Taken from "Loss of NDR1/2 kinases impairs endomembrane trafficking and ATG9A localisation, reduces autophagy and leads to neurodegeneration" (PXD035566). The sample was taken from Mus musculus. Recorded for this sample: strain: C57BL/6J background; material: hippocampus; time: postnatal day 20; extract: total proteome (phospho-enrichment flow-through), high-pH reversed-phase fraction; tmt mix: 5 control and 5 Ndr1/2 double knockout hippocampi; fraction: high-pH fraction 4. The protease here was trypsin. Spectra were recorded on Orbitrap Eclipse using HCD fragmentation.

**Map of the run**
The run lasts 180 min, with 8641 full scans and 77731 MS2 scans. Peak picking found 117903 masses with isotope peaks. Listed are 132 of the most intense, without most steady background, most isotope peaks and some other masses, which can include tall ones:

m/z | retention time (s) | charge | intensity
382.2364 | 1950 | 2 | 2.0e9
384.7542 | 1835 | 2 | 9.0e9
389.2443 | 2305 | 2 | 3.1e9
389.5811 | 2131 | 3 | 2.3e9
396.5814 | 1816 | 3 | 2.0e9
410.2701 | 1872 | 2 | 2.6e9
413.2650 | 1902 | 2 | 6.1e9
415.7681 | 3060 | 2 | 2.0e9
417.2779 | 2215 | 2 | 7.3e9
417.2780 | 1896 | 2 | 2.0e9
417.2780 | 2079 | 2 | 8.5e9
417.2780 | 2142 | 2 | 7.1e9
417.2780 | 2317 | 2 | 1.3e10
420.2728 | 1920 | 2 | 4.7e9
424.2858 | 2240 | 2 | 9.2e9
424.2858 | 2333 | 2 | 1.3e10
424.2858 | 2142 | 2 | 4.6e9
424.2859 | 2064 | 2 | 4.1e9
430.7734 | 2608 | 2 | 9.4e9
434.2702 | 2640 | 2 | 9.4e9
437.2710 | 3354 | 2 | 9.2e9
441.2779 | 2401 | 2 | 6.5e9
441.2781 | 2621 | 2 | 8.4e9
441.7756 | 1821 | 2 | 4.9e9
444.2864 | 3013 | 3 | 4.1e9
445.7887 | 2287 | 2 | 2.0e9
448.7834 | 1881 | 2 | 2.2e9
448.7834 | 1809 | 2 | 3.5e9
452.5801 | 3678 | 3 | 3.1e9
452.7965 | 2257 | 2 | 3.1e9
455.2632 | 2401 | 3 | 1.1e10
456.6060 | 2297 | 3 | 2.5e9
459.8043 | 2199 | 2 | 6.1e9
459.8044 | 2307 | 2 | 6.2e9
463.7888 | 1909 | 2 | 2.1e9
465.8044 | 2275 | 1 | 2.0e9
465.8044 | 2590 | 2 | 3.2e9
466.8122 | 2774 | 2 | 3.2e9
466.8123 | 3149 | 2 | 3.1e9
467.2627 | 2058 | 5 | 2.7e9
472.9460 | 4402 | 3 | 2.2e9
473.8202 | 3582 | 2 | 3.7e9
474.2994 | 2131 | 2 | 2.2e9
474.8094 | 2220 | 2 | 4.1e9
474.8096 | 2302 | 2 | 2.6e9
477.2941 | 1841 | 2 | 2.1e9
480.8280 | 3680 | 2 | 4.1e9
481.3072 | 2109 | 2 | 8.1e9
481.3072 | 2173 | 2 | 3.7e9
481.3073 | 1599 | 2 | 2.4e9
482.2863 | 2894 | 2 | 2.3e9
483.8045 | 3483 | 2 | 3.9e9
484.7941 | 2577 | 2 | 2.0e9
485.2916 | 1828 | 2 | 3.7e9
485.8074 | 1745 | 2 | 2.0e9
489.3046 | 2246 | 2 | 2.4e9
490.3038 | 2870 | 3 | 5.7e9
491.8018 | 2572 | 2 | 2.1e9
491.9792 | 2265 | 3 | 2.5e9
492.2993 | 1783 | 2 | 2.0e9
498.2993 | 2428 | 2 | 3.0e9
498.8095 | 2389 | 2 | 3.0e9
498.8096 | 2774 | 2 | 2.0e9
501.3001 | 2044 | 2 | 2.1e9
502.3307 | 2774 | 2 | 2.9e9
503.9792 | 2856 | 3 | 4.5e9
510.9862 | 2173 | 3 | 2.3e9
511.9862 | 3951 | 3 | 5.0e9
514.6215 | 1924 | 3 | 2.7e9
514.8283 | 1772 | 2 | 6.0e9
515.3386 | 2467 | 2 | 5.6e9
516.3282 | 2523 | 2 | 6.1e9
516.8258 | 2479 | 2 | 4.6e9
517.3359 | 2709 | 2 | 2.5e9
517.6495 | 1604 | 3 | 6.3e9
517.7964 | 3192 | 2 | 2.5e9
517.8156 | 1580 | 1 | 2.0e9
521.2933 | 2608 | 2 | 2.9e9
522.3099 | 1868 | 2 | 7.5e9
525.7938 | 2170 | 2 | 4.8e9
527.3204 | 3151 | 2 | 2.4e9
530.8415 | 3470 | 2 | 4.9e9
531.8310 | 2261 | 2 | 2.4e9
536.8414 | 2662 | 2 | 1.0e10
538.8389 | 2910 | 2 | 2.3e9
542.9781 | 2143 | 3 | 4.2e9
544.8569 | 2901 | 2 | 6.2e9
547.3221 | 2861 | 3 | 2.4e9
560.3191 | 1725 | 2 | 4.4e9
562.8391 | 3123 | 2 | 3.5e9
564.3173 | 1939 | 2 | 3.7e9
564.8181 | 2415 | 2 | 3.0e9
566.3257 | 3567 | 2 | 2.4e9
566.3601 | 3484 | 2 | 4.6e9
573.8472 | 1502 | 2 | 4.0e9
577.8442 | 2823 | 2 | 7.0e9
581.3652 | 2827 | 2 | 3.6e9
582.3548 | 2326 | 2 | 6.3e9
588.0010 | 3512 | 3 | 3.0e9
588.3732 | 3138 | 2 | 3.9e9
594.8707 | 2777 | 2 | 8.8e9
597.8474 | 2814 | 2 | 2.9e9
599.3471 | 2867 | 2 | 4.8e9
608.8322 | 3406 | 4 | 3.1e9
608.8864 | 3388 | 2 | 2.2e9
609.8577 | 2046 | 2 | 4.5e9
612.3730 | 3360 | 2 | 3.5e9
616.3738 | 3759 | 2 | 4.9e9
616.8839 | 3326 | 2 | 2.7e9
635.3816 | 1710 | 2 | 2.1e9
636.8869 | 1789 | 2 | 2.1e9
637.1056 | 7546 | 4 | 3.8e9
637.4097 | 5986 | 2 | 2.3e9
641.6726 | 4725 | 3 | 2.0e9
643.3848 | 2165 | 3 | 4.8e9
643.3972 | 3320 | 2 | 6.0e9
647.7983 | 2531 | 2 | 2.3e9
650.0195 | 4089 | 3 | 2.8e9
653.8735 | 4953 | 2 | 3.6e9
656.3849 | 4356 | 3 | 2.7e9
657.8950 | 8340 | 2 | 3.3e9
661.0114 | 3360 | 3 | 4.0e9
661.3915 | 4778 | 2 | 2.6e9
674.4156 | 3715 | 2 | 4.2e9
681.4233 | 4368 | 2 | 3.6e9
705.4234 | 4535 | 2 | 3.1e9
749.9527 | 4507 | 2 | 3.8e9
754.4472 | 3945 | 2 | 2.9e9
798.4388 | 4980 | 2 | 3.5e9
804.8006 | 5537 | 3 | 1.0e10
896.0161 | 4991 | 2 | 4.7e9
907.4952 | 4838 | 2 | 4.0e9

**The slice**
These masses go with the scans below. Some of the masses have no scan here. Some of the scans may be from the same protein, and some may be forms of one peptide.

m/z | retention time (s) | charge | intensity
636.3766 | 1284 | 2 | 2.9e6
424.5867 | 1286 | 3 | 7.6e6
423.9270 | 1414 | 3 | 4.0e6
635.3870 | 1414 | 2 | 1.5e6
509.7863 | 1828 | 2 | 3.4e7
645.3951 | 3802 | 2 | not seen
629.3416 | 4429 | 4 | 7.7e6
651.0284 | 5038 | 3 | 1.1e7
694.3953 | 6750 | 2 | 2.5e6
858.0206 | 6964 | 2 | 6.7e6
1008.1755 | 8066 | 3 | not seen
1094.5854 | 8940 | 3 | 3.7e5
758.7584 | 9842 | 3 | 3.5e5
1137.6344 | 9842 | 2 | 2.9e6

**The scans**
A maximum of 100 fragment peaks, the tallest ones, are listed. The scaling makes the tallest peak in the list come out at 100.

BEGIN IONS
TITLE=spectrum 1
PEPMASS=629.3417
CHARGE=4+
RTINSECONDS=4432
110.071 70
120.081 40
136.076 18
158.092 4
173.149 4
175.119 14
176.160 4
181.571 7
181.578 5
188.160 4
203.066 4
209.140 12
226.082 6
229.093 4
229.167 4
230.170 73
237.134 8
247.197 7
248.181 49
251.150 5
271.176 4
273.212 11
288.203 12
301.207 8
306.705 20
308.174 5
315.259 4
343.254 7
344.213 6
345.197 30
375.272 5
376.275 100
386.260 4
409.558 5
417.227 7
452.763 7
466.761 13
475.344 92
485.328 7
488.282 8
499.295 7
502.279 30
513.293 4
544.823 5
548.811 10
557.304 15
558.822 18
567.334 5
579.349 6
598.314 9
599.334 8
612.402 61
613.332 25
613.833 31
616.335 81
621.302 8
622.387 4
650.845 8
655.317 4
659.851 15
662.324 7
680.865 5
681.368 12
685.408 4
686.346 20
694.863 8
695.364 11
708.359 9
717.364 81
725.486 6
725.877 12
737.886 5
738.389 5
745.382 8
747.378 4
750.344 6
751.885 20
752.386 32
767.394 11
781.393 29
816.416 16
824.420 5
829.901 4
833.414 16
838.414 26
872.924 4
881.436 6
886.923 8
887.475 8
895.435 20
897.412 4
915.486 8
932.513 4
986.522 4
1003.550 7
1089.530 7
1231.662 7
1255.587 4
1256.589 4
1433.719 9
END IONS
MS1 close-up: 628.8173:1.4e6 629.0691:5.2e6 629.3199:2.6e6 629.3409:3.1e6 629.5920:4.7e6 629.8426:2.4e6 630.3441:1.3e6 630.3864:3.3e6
Interpretation: (tmt)-DNRFAVALDSDQNNIHVK(tmt), confident
Fragment annotation:
mz,ion
110.071,immonium H
120.081,immonium F
203.066,int(DS)
209.140,int(HV-CO)
229.093,int(NN)
230.170,whole tag
237.134,int(HV)
251.150,int(IH)
306.705,y3²⁺
308.174,b3²⁺
345.197,b1
376.275,y1
417.227,b5²⁺
466.761,b6²⁺
475.344,y2
502.279,b7²⁺
558.822,b8²⁺
598.314,b3-NH3
612.402,y3
616.335,b9²⁺
650.845,b10-H2O²⁺
659.851,b10²⁺
708.359,b11-H2O²⁺
717.364,b11²⁺
725.486,y4
745.382,b4-NH3
781.393,b12²⁺
816.416,b5-NH3
829.901,b13-NH3²⁺
838.414,b13²⁺
886.923,b14-NH3²⁺
895.435,b14²⁺
915.486,b6-NH3
932.513,b6
986.522,b7-NH3
1003.550,b7
1231.662,b9
1433.719,b11

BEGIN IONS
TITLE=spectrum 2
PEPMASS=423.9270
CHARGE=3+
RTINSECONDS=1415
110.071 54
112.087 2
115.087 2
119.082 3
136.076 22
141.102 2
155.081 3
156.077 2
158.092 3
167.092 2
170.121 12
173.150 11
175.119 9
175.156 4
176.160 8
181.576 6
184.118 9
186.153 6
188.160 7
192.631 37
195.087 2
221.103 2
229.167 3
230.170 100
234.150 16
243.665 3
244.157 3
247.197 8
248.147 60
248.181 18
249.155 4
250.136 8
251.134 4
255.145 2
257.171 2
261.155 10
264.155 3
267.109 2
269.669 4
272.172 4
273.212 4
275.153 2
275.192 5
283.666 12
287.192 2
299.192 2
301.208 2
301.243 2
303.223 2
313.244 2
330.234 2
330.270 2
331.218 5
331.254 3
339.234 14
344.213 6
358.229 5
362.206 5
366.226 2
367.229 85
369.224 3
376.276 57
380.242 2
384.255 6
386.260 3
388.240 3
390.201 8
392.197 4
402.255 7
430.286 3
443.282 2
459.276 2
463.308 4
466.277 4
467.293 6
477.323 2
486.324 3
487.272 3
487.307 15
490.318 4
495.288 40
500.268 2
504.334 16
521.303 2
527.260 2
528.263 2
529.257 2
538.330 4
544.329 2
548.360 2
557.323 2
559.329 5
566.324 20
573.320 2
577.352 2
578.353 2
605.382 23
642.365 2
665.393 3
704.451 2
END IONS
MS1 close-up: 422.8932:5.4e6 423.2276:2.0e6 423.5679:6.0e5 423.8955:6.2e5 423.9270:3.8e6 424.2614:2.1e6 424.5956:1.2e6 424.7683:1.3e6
Interpretation: (tmt)-HQAVTQK(tmt), confident
Fragment annotation:
mz,ion
110.071,immonium H
184.118,b1²⁺
230.170,whole tag
244.157,y2-NH3²⁺
248.147,b2²⁺
275.153,b3-NH3²⁺
283.666,b3²⁺
339.234,a1
344.213,y4-NH3²⁺
367.229,b1
376.276,y1
467.293,a2
486.324,y2-H2O
487.307,y2-NH3
495.288,b2
504.334,y2
538.330,a3
566.324,b3
605.382,y3
665.393,b4
704.451,y4

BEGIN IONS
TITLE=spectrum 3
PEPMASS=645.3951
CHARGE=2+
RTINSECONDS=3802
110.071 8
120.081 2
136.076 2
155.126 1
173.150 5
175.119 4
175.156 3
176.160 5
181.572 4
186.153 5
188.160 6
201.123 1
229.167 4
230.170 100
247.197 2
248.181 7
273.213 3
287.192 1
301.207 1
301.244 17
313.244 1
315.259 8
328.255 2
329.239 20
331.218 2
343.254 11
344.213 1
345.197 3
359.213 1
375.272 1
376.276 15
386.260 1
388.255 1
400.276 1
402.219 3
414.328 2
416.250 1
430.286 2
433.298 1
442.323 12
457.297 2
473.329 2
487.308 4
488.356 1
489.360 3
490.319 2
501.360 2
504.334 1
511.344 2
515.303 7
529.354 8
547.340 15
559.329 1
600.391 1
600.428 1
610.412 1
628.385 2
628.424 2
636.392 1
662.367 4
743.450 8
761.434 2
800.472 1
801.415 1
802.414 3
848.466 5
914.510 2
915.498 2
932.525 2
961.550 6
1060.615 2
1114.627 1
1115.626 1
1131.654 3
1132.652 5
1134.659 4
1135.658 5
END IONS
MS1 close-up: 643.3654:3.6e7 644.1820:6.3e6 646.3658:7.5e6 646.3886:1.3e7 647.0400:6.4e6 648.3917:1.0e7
Interpretation: (tmt)-VLSVDGNK(tmt), confident
Fragment annotation:
mz,ion
230.170,whole tag
301.244,a1
329.239,b1
376.276,y1
414.328,a2
442.323,b2
490.319,y2
501.360,a3
511.344,b3-H2O
529.354,b3
547.340,y3
600.428,a4
610.412,b4-H2O
628.424,b4
636.392,precursor-H2O²⁺
662.367,y4
743.450,b5
761.434,y5
800.472,b6
848.466,y6
914.510,b7
961.550,y7

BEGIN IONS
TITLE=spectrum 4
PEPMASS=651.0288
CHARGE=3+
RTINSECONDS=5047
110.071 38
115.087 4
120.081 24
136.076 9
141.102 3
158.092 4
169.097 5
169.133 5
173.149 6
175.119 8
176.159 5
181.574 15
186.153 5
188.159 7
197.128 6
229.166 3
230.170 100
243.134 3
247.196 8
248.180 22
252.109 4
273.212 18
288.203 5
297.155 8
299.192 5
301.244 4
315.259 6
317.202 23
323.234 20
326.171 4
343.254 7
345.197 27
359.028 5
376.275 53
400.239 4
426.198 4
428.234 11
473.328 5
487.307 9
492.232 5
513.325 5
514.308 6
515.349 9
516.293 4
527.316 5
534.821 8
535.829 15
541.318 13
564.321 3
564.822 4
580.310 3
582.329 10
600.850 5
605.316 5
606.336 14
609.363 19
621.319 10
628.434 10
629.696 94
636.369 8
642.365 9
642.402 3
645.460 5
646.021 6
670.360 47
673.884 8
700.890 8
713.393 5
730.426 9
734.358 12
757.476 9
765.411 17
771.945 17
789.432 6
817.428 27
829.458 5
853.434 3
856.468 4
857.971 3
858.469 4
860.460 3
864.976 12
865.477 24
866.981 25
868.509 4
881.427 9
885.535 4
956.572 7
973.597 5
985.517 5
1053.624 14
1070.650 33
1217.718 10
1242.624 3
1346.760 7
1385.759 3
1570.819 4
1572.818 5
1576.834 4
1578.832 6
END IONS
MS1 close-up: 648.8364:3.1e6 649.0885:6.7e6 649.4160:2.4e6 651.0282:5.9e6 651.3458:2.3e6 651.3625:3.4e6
Interpretation: (tmt)-DM(ox)LEFPAQELRK(tmt), confident
Fragment annotation:
mz,ion
120.081,immonium F
230.170,whole tag
297.155,int(PAQ)
317.202,a1
323.234,y3²⁺
345.197,b1
376.275,y1
426.198,int(PAQE)
428.234,b2-CH4SO
487.307,y6²⁺
492.232,b2
515.349,y2-NH3
527.316,y7-NH3²⁺
535.829,y7²⁺
541.318,b3-CH4SO
600.850,y8-NH3²⁺
605.316,b3
609.363,y8²⁺
628.434,y3-NH3
629.696,precursor-CH4SO³⁺
645.460,y3
670.360,b4-CH4SO
673.884,y9²⁺
730.426,y10²⁺
734.358,b4
757.476,y4-NH3
817.428,b5-CH4SO
853.434,a5
881.427,b5
885.535,y5-NH3
956.572,y6-NH3
973.597,y6
985.517,b7-CH4SO
1053.624,y7-NH3
1070.650,y7
1217.718,y8
1242.624,b9-CH4SO
1346.760,y9

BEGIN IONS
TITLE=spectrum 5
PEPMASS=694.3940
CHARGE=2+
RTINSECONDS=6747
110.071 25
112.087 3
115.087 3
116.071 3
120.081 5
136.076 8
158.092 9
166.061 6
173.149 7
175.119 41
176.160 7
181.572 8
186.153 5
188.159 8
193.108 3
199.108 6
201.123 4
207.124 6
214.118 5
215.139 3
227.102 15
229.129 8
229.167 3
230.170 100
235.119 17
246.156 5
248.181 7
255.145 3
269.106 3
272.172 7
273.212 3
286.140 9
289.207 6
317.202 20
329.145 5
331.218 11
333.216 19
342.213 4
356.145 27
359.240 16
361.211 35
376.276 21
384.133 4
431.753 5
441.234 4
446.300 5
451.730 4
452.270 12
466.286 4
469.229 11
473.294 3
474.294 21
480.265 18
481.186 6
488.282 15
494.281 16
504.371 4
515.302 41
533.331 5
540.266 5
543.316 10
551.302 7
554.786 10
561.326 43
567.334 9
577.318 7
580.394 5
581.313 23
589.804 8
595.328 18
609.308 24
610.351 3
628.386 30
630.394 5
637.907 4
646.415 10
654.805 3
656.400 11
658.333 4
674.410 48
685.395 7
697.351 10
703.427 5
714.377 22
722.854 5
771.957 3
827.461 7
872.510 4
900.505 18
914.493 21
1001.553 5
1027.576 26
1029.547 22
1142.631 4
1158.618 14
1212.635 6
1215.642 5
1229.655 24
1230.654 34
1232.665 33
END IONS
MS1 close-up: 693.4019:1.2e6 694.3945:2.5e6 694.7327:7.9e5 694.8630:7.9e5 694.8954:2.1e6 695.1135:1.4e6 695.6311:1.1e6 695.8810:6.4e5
Interpretation: (tmt)-MLSLPEELAR, confident
Fragment annotation:
mz,ion
112.087,immonium R-NH3
158.092,y1-NH3
175.119,y1
229.129,y2-NH3
230.170,whole tag
246.156,y2
333.216,a1
342.213,y3-NH3
356.145,int(PEE)
359.240,y3
361.211,b1
446.300,a2
469.229,int(LPEE)
474.294,b2
488.282,y4
533.331,a3
540.266,int(PEELA)
543.316,b3-H2O
561.326,b3
646.415,a4
656.400,b4-H2O
674.410,b4
685.395,precursor-H2O²⁺
697.351,y6-NH3
714.377,y6
827.461,y7
872.510,a6
900.505,b6
914.493,y8
1001.553,a7
1027.576,y9
1029.547,b7
1142.631,b8

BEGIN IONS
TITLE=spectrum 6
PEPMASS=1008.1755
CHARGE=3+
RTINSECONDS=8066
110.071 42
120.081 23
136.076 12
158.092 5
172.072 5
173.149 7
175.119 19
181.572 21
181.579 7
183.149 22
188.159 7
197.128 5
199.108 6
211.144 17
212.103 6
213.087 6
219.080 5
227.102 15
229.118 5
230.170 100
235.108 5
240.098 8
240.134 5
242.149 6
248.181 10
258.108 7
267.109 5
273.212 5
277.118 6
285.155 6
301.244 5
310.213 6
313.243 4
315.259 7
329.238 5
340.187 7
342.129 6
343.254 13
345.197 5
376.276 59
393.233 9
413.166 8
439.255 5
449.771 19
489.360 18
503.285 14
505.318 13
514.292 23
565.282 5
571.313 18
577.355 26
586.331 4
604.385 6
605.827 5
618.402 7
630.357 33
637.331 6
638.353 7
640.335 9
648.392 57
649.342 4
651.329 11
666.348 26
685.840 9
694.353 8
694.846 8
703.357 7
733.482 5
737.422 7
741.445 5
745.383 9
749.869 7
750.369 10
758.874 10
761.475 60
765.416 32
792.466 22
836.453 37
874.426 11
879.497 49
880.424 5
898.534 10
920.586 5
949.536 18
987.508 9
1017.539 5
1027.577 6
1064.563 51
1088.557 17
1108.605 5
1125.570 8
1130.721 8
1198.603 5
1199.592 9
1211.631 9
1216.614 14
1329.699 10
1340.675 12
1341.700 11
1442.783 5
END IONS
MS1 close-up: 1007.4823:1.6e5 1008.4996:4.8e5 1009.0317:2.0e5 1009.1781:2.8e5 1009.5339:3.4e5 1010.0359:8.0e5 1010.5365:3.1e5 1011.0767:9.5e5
Interpretation: (tmt)-YLAALHENC(cam)SQLIQTIEDTGTIM(ox)R, confident
Fragment annotation:
mz,ion
110.071,immonium H
136.076,immonium Y
158.092,y1-NH3
175.119,y1
230.170,whole tag
393.233,b1
449.771,b6²⁺
514.292,b7²⁺
571.313,b8²⁺
577.355,b3
630.357,y6-CH4SO
648.392,b4
651.329,b9²⁺
685.840,b10-H2O²⁺
694.353,y6
694.846,b10²⁺
733.482,a5
745.383,y13-NH3²⁺
749.869,b11-H2O²⁺
750.369,b11-H2O²⁺ M+1
758.874,b11²⁺
761.475,b5
874.426,y8-CH4SO
898.534,b6
987.508,y9-CH4SO
1027.577,b7
1088.557,y10-CH4SO
1216.614,y11-CH4SO
1329.699,y12-CH4SO
1442.783,y13-CH4SO

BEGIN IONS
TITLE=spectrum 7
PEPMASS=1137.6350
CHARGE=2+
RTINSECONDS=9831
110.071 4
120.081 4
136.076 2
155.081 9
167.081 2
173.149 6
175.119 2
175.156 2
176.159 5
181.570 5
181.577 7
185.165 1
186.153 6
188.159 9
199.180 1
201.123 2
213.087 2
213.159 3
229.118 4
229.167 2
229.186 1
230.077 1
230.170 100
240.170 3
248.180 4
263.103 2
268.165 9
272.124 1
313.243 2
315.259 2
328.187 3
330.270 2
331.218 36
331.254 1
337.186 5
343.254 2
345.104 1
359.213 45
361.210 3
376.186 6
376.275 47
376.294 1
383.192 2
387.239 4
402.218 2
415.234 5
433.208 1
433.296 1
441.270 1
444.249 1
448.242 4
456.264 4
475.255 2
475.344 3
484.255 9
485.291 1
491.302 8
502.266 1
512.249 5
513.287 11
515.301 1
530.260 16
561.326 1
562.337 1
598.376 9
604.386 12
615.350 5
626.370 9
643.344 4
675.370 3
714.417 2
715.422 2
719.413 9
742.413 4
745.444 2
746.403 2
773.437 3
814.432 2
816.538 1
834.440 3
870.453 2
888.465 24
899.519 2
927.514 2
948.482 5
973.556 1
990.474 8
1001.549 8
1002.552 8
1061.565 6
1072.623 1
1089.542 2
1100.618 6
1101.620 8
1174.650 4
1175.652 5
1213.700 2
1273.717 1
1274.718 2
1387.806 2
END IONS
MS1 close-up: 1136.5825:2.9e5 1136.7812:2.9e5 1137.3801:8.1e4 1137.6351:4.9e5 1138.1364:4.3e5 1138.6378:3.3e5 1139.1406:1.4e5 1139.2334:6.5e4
Interpretation: (tmt)-EPGLFDLVIINDDLDK(tmt), confident
Fragment annotation:
mz,ion
120.081,immonium F
155.081,int(PG)
185.165,int(LV-CO)
201.123,int(DL-CO)
213.159,int(LV)
229.118,int(DL)
230.077,int(ND)
230.170,whole tag
263.103,int(FD)
268.165,int(PGL)
328.187,int(DLV)
331.218,a1
345.104,int(NDD)
359.213,b1
376.186,int(LFD)
376.275,y1
415.234,int(PGLF)
433.208,int(GLFD)
441.270,int(DLVI)
456.264,b2
475.255,int(FDLV)
485.291,a3
491.302,y2
513.287,b3
530.260,int(PGLFD)
598.376,a4
604.386,y3
626.370,b4
643.344,int(PGLFDL)
719.413,y4
742.413,y11-H2O²⁺
745.444,a5
773.437,b5
834.440,y5
870.453,b6-H2O
888.465,b6
948.482,y6
973.556,a7
1001.549,b7
1002.552,b7 M+1
1061.565,y7
1072.623,a8
1100.618,b8
1101.620,b8 M+1
1174.650,y8
1175.652,y8 M+1
1213.700,b9
1273.717,y9
1274.718,y9 M+1

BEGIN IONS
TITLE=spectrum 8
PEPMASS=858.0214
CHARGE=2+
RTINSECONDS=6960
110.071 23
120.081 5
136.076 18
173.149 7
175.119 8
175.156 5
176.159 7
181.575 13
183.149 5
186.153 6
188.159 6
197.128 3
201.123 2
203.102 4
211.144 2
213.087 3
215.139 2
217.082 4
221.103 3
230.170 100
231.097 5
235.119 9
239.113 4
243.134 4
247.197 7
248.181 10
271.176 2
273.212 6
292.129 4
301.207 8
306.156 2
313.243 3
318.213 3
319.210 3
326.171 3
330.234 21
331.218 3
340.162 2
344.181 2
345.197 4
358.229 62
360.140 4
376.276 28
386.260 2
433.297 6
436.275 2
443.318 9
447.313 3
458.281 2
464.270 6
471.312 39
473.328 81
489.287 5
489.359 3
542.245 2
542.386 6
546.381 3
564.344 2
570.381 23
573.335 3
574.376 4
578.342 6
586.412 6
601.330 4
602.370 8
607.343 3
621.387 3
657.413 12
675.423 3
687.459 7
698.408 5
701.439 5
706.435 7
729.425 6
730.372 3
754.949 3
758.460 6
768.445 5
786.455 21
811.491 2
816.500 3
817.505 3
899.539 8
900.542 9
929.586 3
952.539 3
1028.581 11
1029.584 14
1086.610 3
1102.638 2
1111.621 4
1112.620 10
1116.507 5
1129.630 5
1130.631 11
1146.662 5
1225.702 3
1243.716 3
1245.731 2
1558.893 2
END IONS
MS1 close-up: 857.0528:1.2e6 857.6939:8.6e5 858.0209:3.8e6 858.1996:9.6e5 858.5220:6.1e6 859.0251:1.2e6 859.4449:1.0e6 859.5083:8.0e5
Interpretation: (tmt)-QLVSELETLPK(tmt), confident
Fragment annotation:
mz,ion
183.149,int(LP-CO)
197.128,int(TL-H2O)
203.102,int(ET-CO)
211.144,int(LP)
213.087,int(ET-H2O)
215.139,int(TL)
217.082,int(SE)
230.170,whole tag
231.097,int(ET)
243.134,int(EL)
326.171,int(LET-H2O)
330.234,a1
344.181,int(LET)
358.229,b1
376.276,y1
443.318,a2
471.312,b2
473.328,y2
542.386,a3
570.381,b3
573.335,y8²⁺
586.412,y3
657.413,b4
687.459,y4
758.460,a5
768.445,b5-H2O
786.455,b5
816.500,y5
899.539,b6
929.586,y6
1028.581,b7
1111.621,b8-H2O
1129.630,b8
Probably co-isolated: (tmt)-TTGIVM(ox)DSGDGVTHTVPIYEGYALPHAILR, charge 4, m/z 857.95; its peaks: y1 175.119, b3 489.287, b4 602.370, b5 701.439, y6 706.435

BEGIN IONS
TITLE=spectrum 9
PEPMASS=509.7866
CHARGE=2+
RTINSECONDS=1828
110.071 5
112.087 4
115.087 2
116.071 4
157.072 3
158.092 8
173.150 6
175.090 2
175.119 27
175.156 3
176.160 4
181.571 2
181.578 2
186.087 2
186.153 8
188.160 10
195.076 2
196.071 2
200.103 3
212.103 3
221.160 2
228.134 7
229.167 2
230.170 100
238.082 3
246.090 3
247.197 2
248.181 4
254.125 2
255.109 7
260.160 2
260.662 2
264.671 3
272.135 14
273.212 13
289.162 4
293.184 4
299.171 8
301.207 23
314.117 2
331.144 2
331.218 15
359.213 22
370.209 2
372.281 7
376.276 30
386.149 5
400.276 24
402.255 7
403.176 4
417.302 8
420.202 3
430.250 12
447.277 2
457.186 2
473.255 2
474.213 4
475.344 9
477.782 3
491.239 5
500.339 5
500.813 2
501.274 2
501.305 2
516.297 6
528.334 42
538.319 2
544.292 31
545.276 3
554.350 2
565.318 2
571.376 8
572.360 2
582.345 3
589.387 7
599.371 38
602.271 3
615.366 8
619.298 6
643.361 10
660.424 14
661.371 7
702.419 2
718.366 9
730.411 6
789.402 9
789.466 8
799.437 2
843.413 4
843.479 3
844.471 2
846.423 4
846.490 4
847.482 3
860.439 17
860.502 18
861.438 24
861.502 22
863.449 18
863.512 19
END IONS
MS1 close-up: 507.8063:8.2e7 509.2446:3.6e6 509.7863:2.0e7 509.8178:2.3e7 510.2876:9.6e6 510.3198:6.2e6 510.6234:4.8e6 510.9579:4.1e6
Interpretation: (tmt)-AVQAMNR, confident
Fragment annotation:
mz,ion
112.087,immonium R-NH3
158.092,y1-NH3
175.119,y1
230.170,whole tag
272.135,y2-NH3
273.212,a1
289.162,y2
299.171,int(VQA)
301.207,b1
331.144,int(QAM)
372.281,a2
400.276,b2
403.176,y3-NH3
420.202,y3
474.213,y4-NH3
491.239,y4
500.339,a3
501.274,precursor-NH3²⁺
528.334,b3
571.376,a4
582.345,b4-NH3
599.371,b4
602.271,y5-NH3
619.298,y5
702.419,a5
718.366,y6
730.411,b5

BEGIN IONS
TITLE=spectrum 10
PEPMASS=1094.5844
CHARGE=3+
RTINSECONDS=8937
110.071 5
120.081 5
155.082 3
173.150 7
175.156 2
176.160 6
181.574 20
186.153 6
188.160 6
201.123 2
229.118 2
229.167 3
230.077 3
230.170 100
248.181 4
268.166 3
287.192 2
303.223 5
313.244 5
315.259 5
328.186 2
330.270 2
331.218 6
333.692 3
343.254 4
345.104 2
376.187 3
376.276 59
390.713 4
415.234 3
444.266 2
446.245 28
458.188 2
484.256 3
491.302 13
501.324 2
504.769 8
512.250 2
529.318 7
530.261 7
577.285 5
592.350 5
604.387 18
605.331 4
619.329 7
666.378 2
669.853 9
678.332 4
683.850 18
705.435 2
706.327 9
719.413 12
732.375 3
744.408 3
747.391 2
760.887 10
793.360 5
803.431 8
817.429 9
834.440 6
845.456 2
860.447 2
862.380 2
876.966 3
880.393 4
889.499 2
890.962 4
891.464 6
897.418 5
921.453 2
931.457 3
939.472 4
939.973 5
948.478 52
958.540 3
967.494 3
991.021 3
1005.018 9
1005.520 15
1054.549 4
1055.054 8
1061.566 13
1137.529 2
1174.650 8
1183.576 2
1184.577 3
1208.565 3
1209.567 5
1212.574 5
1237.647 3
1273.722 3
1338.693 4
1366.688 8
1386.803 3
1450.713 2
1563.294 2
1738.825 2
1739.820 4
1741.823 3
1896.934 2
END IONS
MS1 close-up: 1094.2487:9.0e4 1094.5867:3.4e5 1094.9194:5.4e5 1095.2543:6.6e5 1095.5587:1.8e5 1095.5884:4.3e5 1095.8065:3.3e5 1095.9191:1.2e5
Against scan 7, the neutral mass is about 1007.48 Da heavier. Recurring here: that scan's y2, y3, y4, y5, y6, y7, y8 and y9. Moved by the same mass: scan 7's b1 to 1366.688 (b8 here).
Interpretation: (tmt)-TDMESSK(tmt)EPGLFDLVIINDDLDK(tmt), confident
Fragment annotation:
mz,ion
120.081,immonium F
155.082,int(PG)
201.123,int(DL-CO)
229.118,int(DL)
230.077,int(ND)
230.170,whole tag
268.166,int(PGL)
303.223,a1
328.186,int(DLV)
331.218,b1
345.104,int(NDD)
376.187,int(LFD)
376.276,y1
415.234,int(PGLF)
446.245,b2
458.188,int(INDD)
491.302,y2
530.261,int(PGLFD)
577.285,b3
604.387,y3
619.329,b7²⁺
678.332,a4
683.850,b8²⁺
706.327,b4
719.413,y4
732.375,b9²⁺
760.887,b10²⁺
793.360,b5
817.429,b11²⁺
834.440,y5
862.380,b6-H2O
880.393,b6
890.962,b12²⁺
891.464,b12²⁺ M+1
931.457,y6-NH3
939.472,b13-H2O²⁺
939.973,b13-H2O²⁺ M+1
948.478,y6
958.540,y15²⁺
1005.018,b14²⁺
1005.520,b14²⁺ M+1
1054.549,b15²⁺
1055.054,b15²⁺ M+1
1061.566,y7
1174.650,y8
1237.647,b7
1273.722,y9
1338.693,a8
1366.688,b8
1386.803,y10

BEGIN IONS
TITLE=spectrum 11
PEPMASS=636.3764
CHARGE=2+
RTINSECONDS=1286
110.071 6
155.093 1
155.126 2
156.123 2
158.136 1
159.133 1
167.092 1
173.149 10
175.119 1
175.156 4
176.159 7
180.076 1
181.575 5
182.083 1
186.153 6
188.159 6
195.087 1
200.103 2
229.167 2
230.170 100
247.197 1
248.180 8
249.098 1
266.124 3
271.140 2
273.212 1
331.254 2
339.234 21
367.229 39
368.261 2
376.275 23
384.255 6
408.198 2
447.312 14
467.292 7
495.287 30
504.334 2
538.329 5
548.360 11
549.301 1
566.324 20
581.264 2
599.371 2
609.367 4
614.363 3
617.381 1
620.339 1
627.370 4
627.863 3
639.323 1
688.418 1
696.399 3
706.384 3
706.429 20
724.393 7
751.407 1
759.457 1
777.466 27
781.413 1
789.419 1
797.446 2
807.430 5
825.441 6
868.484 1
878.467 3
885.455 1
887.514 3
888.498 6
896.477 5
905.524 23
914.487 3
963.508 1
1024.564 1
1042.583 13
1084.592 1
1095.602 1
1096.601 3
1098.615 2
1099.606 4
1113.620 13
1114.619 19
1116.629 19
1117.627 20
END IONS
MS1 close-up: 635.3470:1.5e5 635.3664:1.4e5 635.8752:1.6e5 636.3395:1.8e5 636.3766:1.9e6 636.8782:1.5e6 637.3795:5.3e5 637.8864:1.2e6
Interpretation: (tmt)-HQAASTAK(tmt), confident
Fragment annotation:
mz,ion
110.071,immonium H
200.103,int(QA)
230.170,whole tag
271.140,int(QAA)
339.234,a1
367.229,b1
376.275,y1
447.312,y2
467.292,a2
495.287,b2
538.329,a3
548.360,y3
549.301,b3-NH3
566.324,b3
617.381,y4-H2O
620.339,b4-NH3
627.370,precursor-H2O²⁺
627.863,precursor-NH3²⁺
688.418,y5-H2O
696.399,a5
706.384,b5-H2O
706.429,y5
724.393,b5
759.457,y6-H2O
777.466,y6
797.446,a6
807.430,b6-H2O
825.441,b6
868.484,a7
878.467,b7-H2O
887.514,y7-H2O
888.498,y7-NH3
896.477,b7
905.524,y7

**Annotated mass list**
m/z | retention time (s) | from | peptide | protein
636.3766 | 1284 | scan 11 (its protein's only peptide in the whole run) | (tmt)-HQAASTAK(tmt) | Ccdc51 (rests on one peptide)
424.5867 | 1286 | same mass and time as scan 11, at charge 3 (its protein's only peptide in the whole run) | (tmt)-HQAASTAK(tmt) | Ccdc51 (rests on one peptide)
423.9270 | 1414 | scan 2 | (tmt)-HQAVTQK(tmt) | Supt5h
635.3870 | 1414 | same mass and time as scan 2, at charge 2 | (tmt)-HQAVTQK(tmt) | Supt5h
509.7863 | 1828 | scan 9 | (tmt)-AVQAMNR | Guk1
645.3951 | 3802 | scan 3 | (tmt)-VLSVDGNK(tmt) | Supt5h
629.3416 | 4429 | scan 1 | (tmt)-DNRFAVALDSDQNNIHVK(tmt) | Supt5h
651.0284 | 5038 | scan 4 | (tmt)-DM(ox)LEFPAQELRK(tmt) | Supt5h
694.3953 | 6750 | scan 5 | (tmt)-MLSLPEELAR | Pdp1
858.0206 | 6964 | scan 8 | (tmt)-QLVSELETLPK(tmt) | Ccdc22
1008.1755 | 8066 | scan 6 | (tmt)-YLAALHENC(cam)SQLIQTIEDTGTIM(ox)R | Ccdc22
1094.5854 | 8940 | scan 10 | (tmt)-TDMESSK(tmt)EPGLFDLVIINDDLDK(tmt) | Guk1
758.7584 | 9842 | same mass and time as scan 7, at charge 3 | (tmt)-EPGLFDLVIINDDLDK(tmt) | Guk1
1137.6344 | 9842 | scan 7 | (tmt)-EPGLFDLVIINDDLDK(tmt) | Guk1

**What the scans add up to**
- Scans 1, 2, 3 and 4: 4 peptides of Transcription elongation factor SPT5 (Supt5h, O55201). These scans cover residues 438-445, 457-468, 570-576 and 578-595 of its 1082 residues.
- Scans 6 and 8: 2 peptides of Coiled-coil domain-containing protein 22 (Ccdc22, Q9JIG7). These scans cover residues 476-486 and 559-582 of its 627 residues.
- Scans 7, 9 and 10: 3 peptides of Guanylate kinase (Guk1, Q64520). These scans cover residues 90-96 and 154-176 of its 198 residues.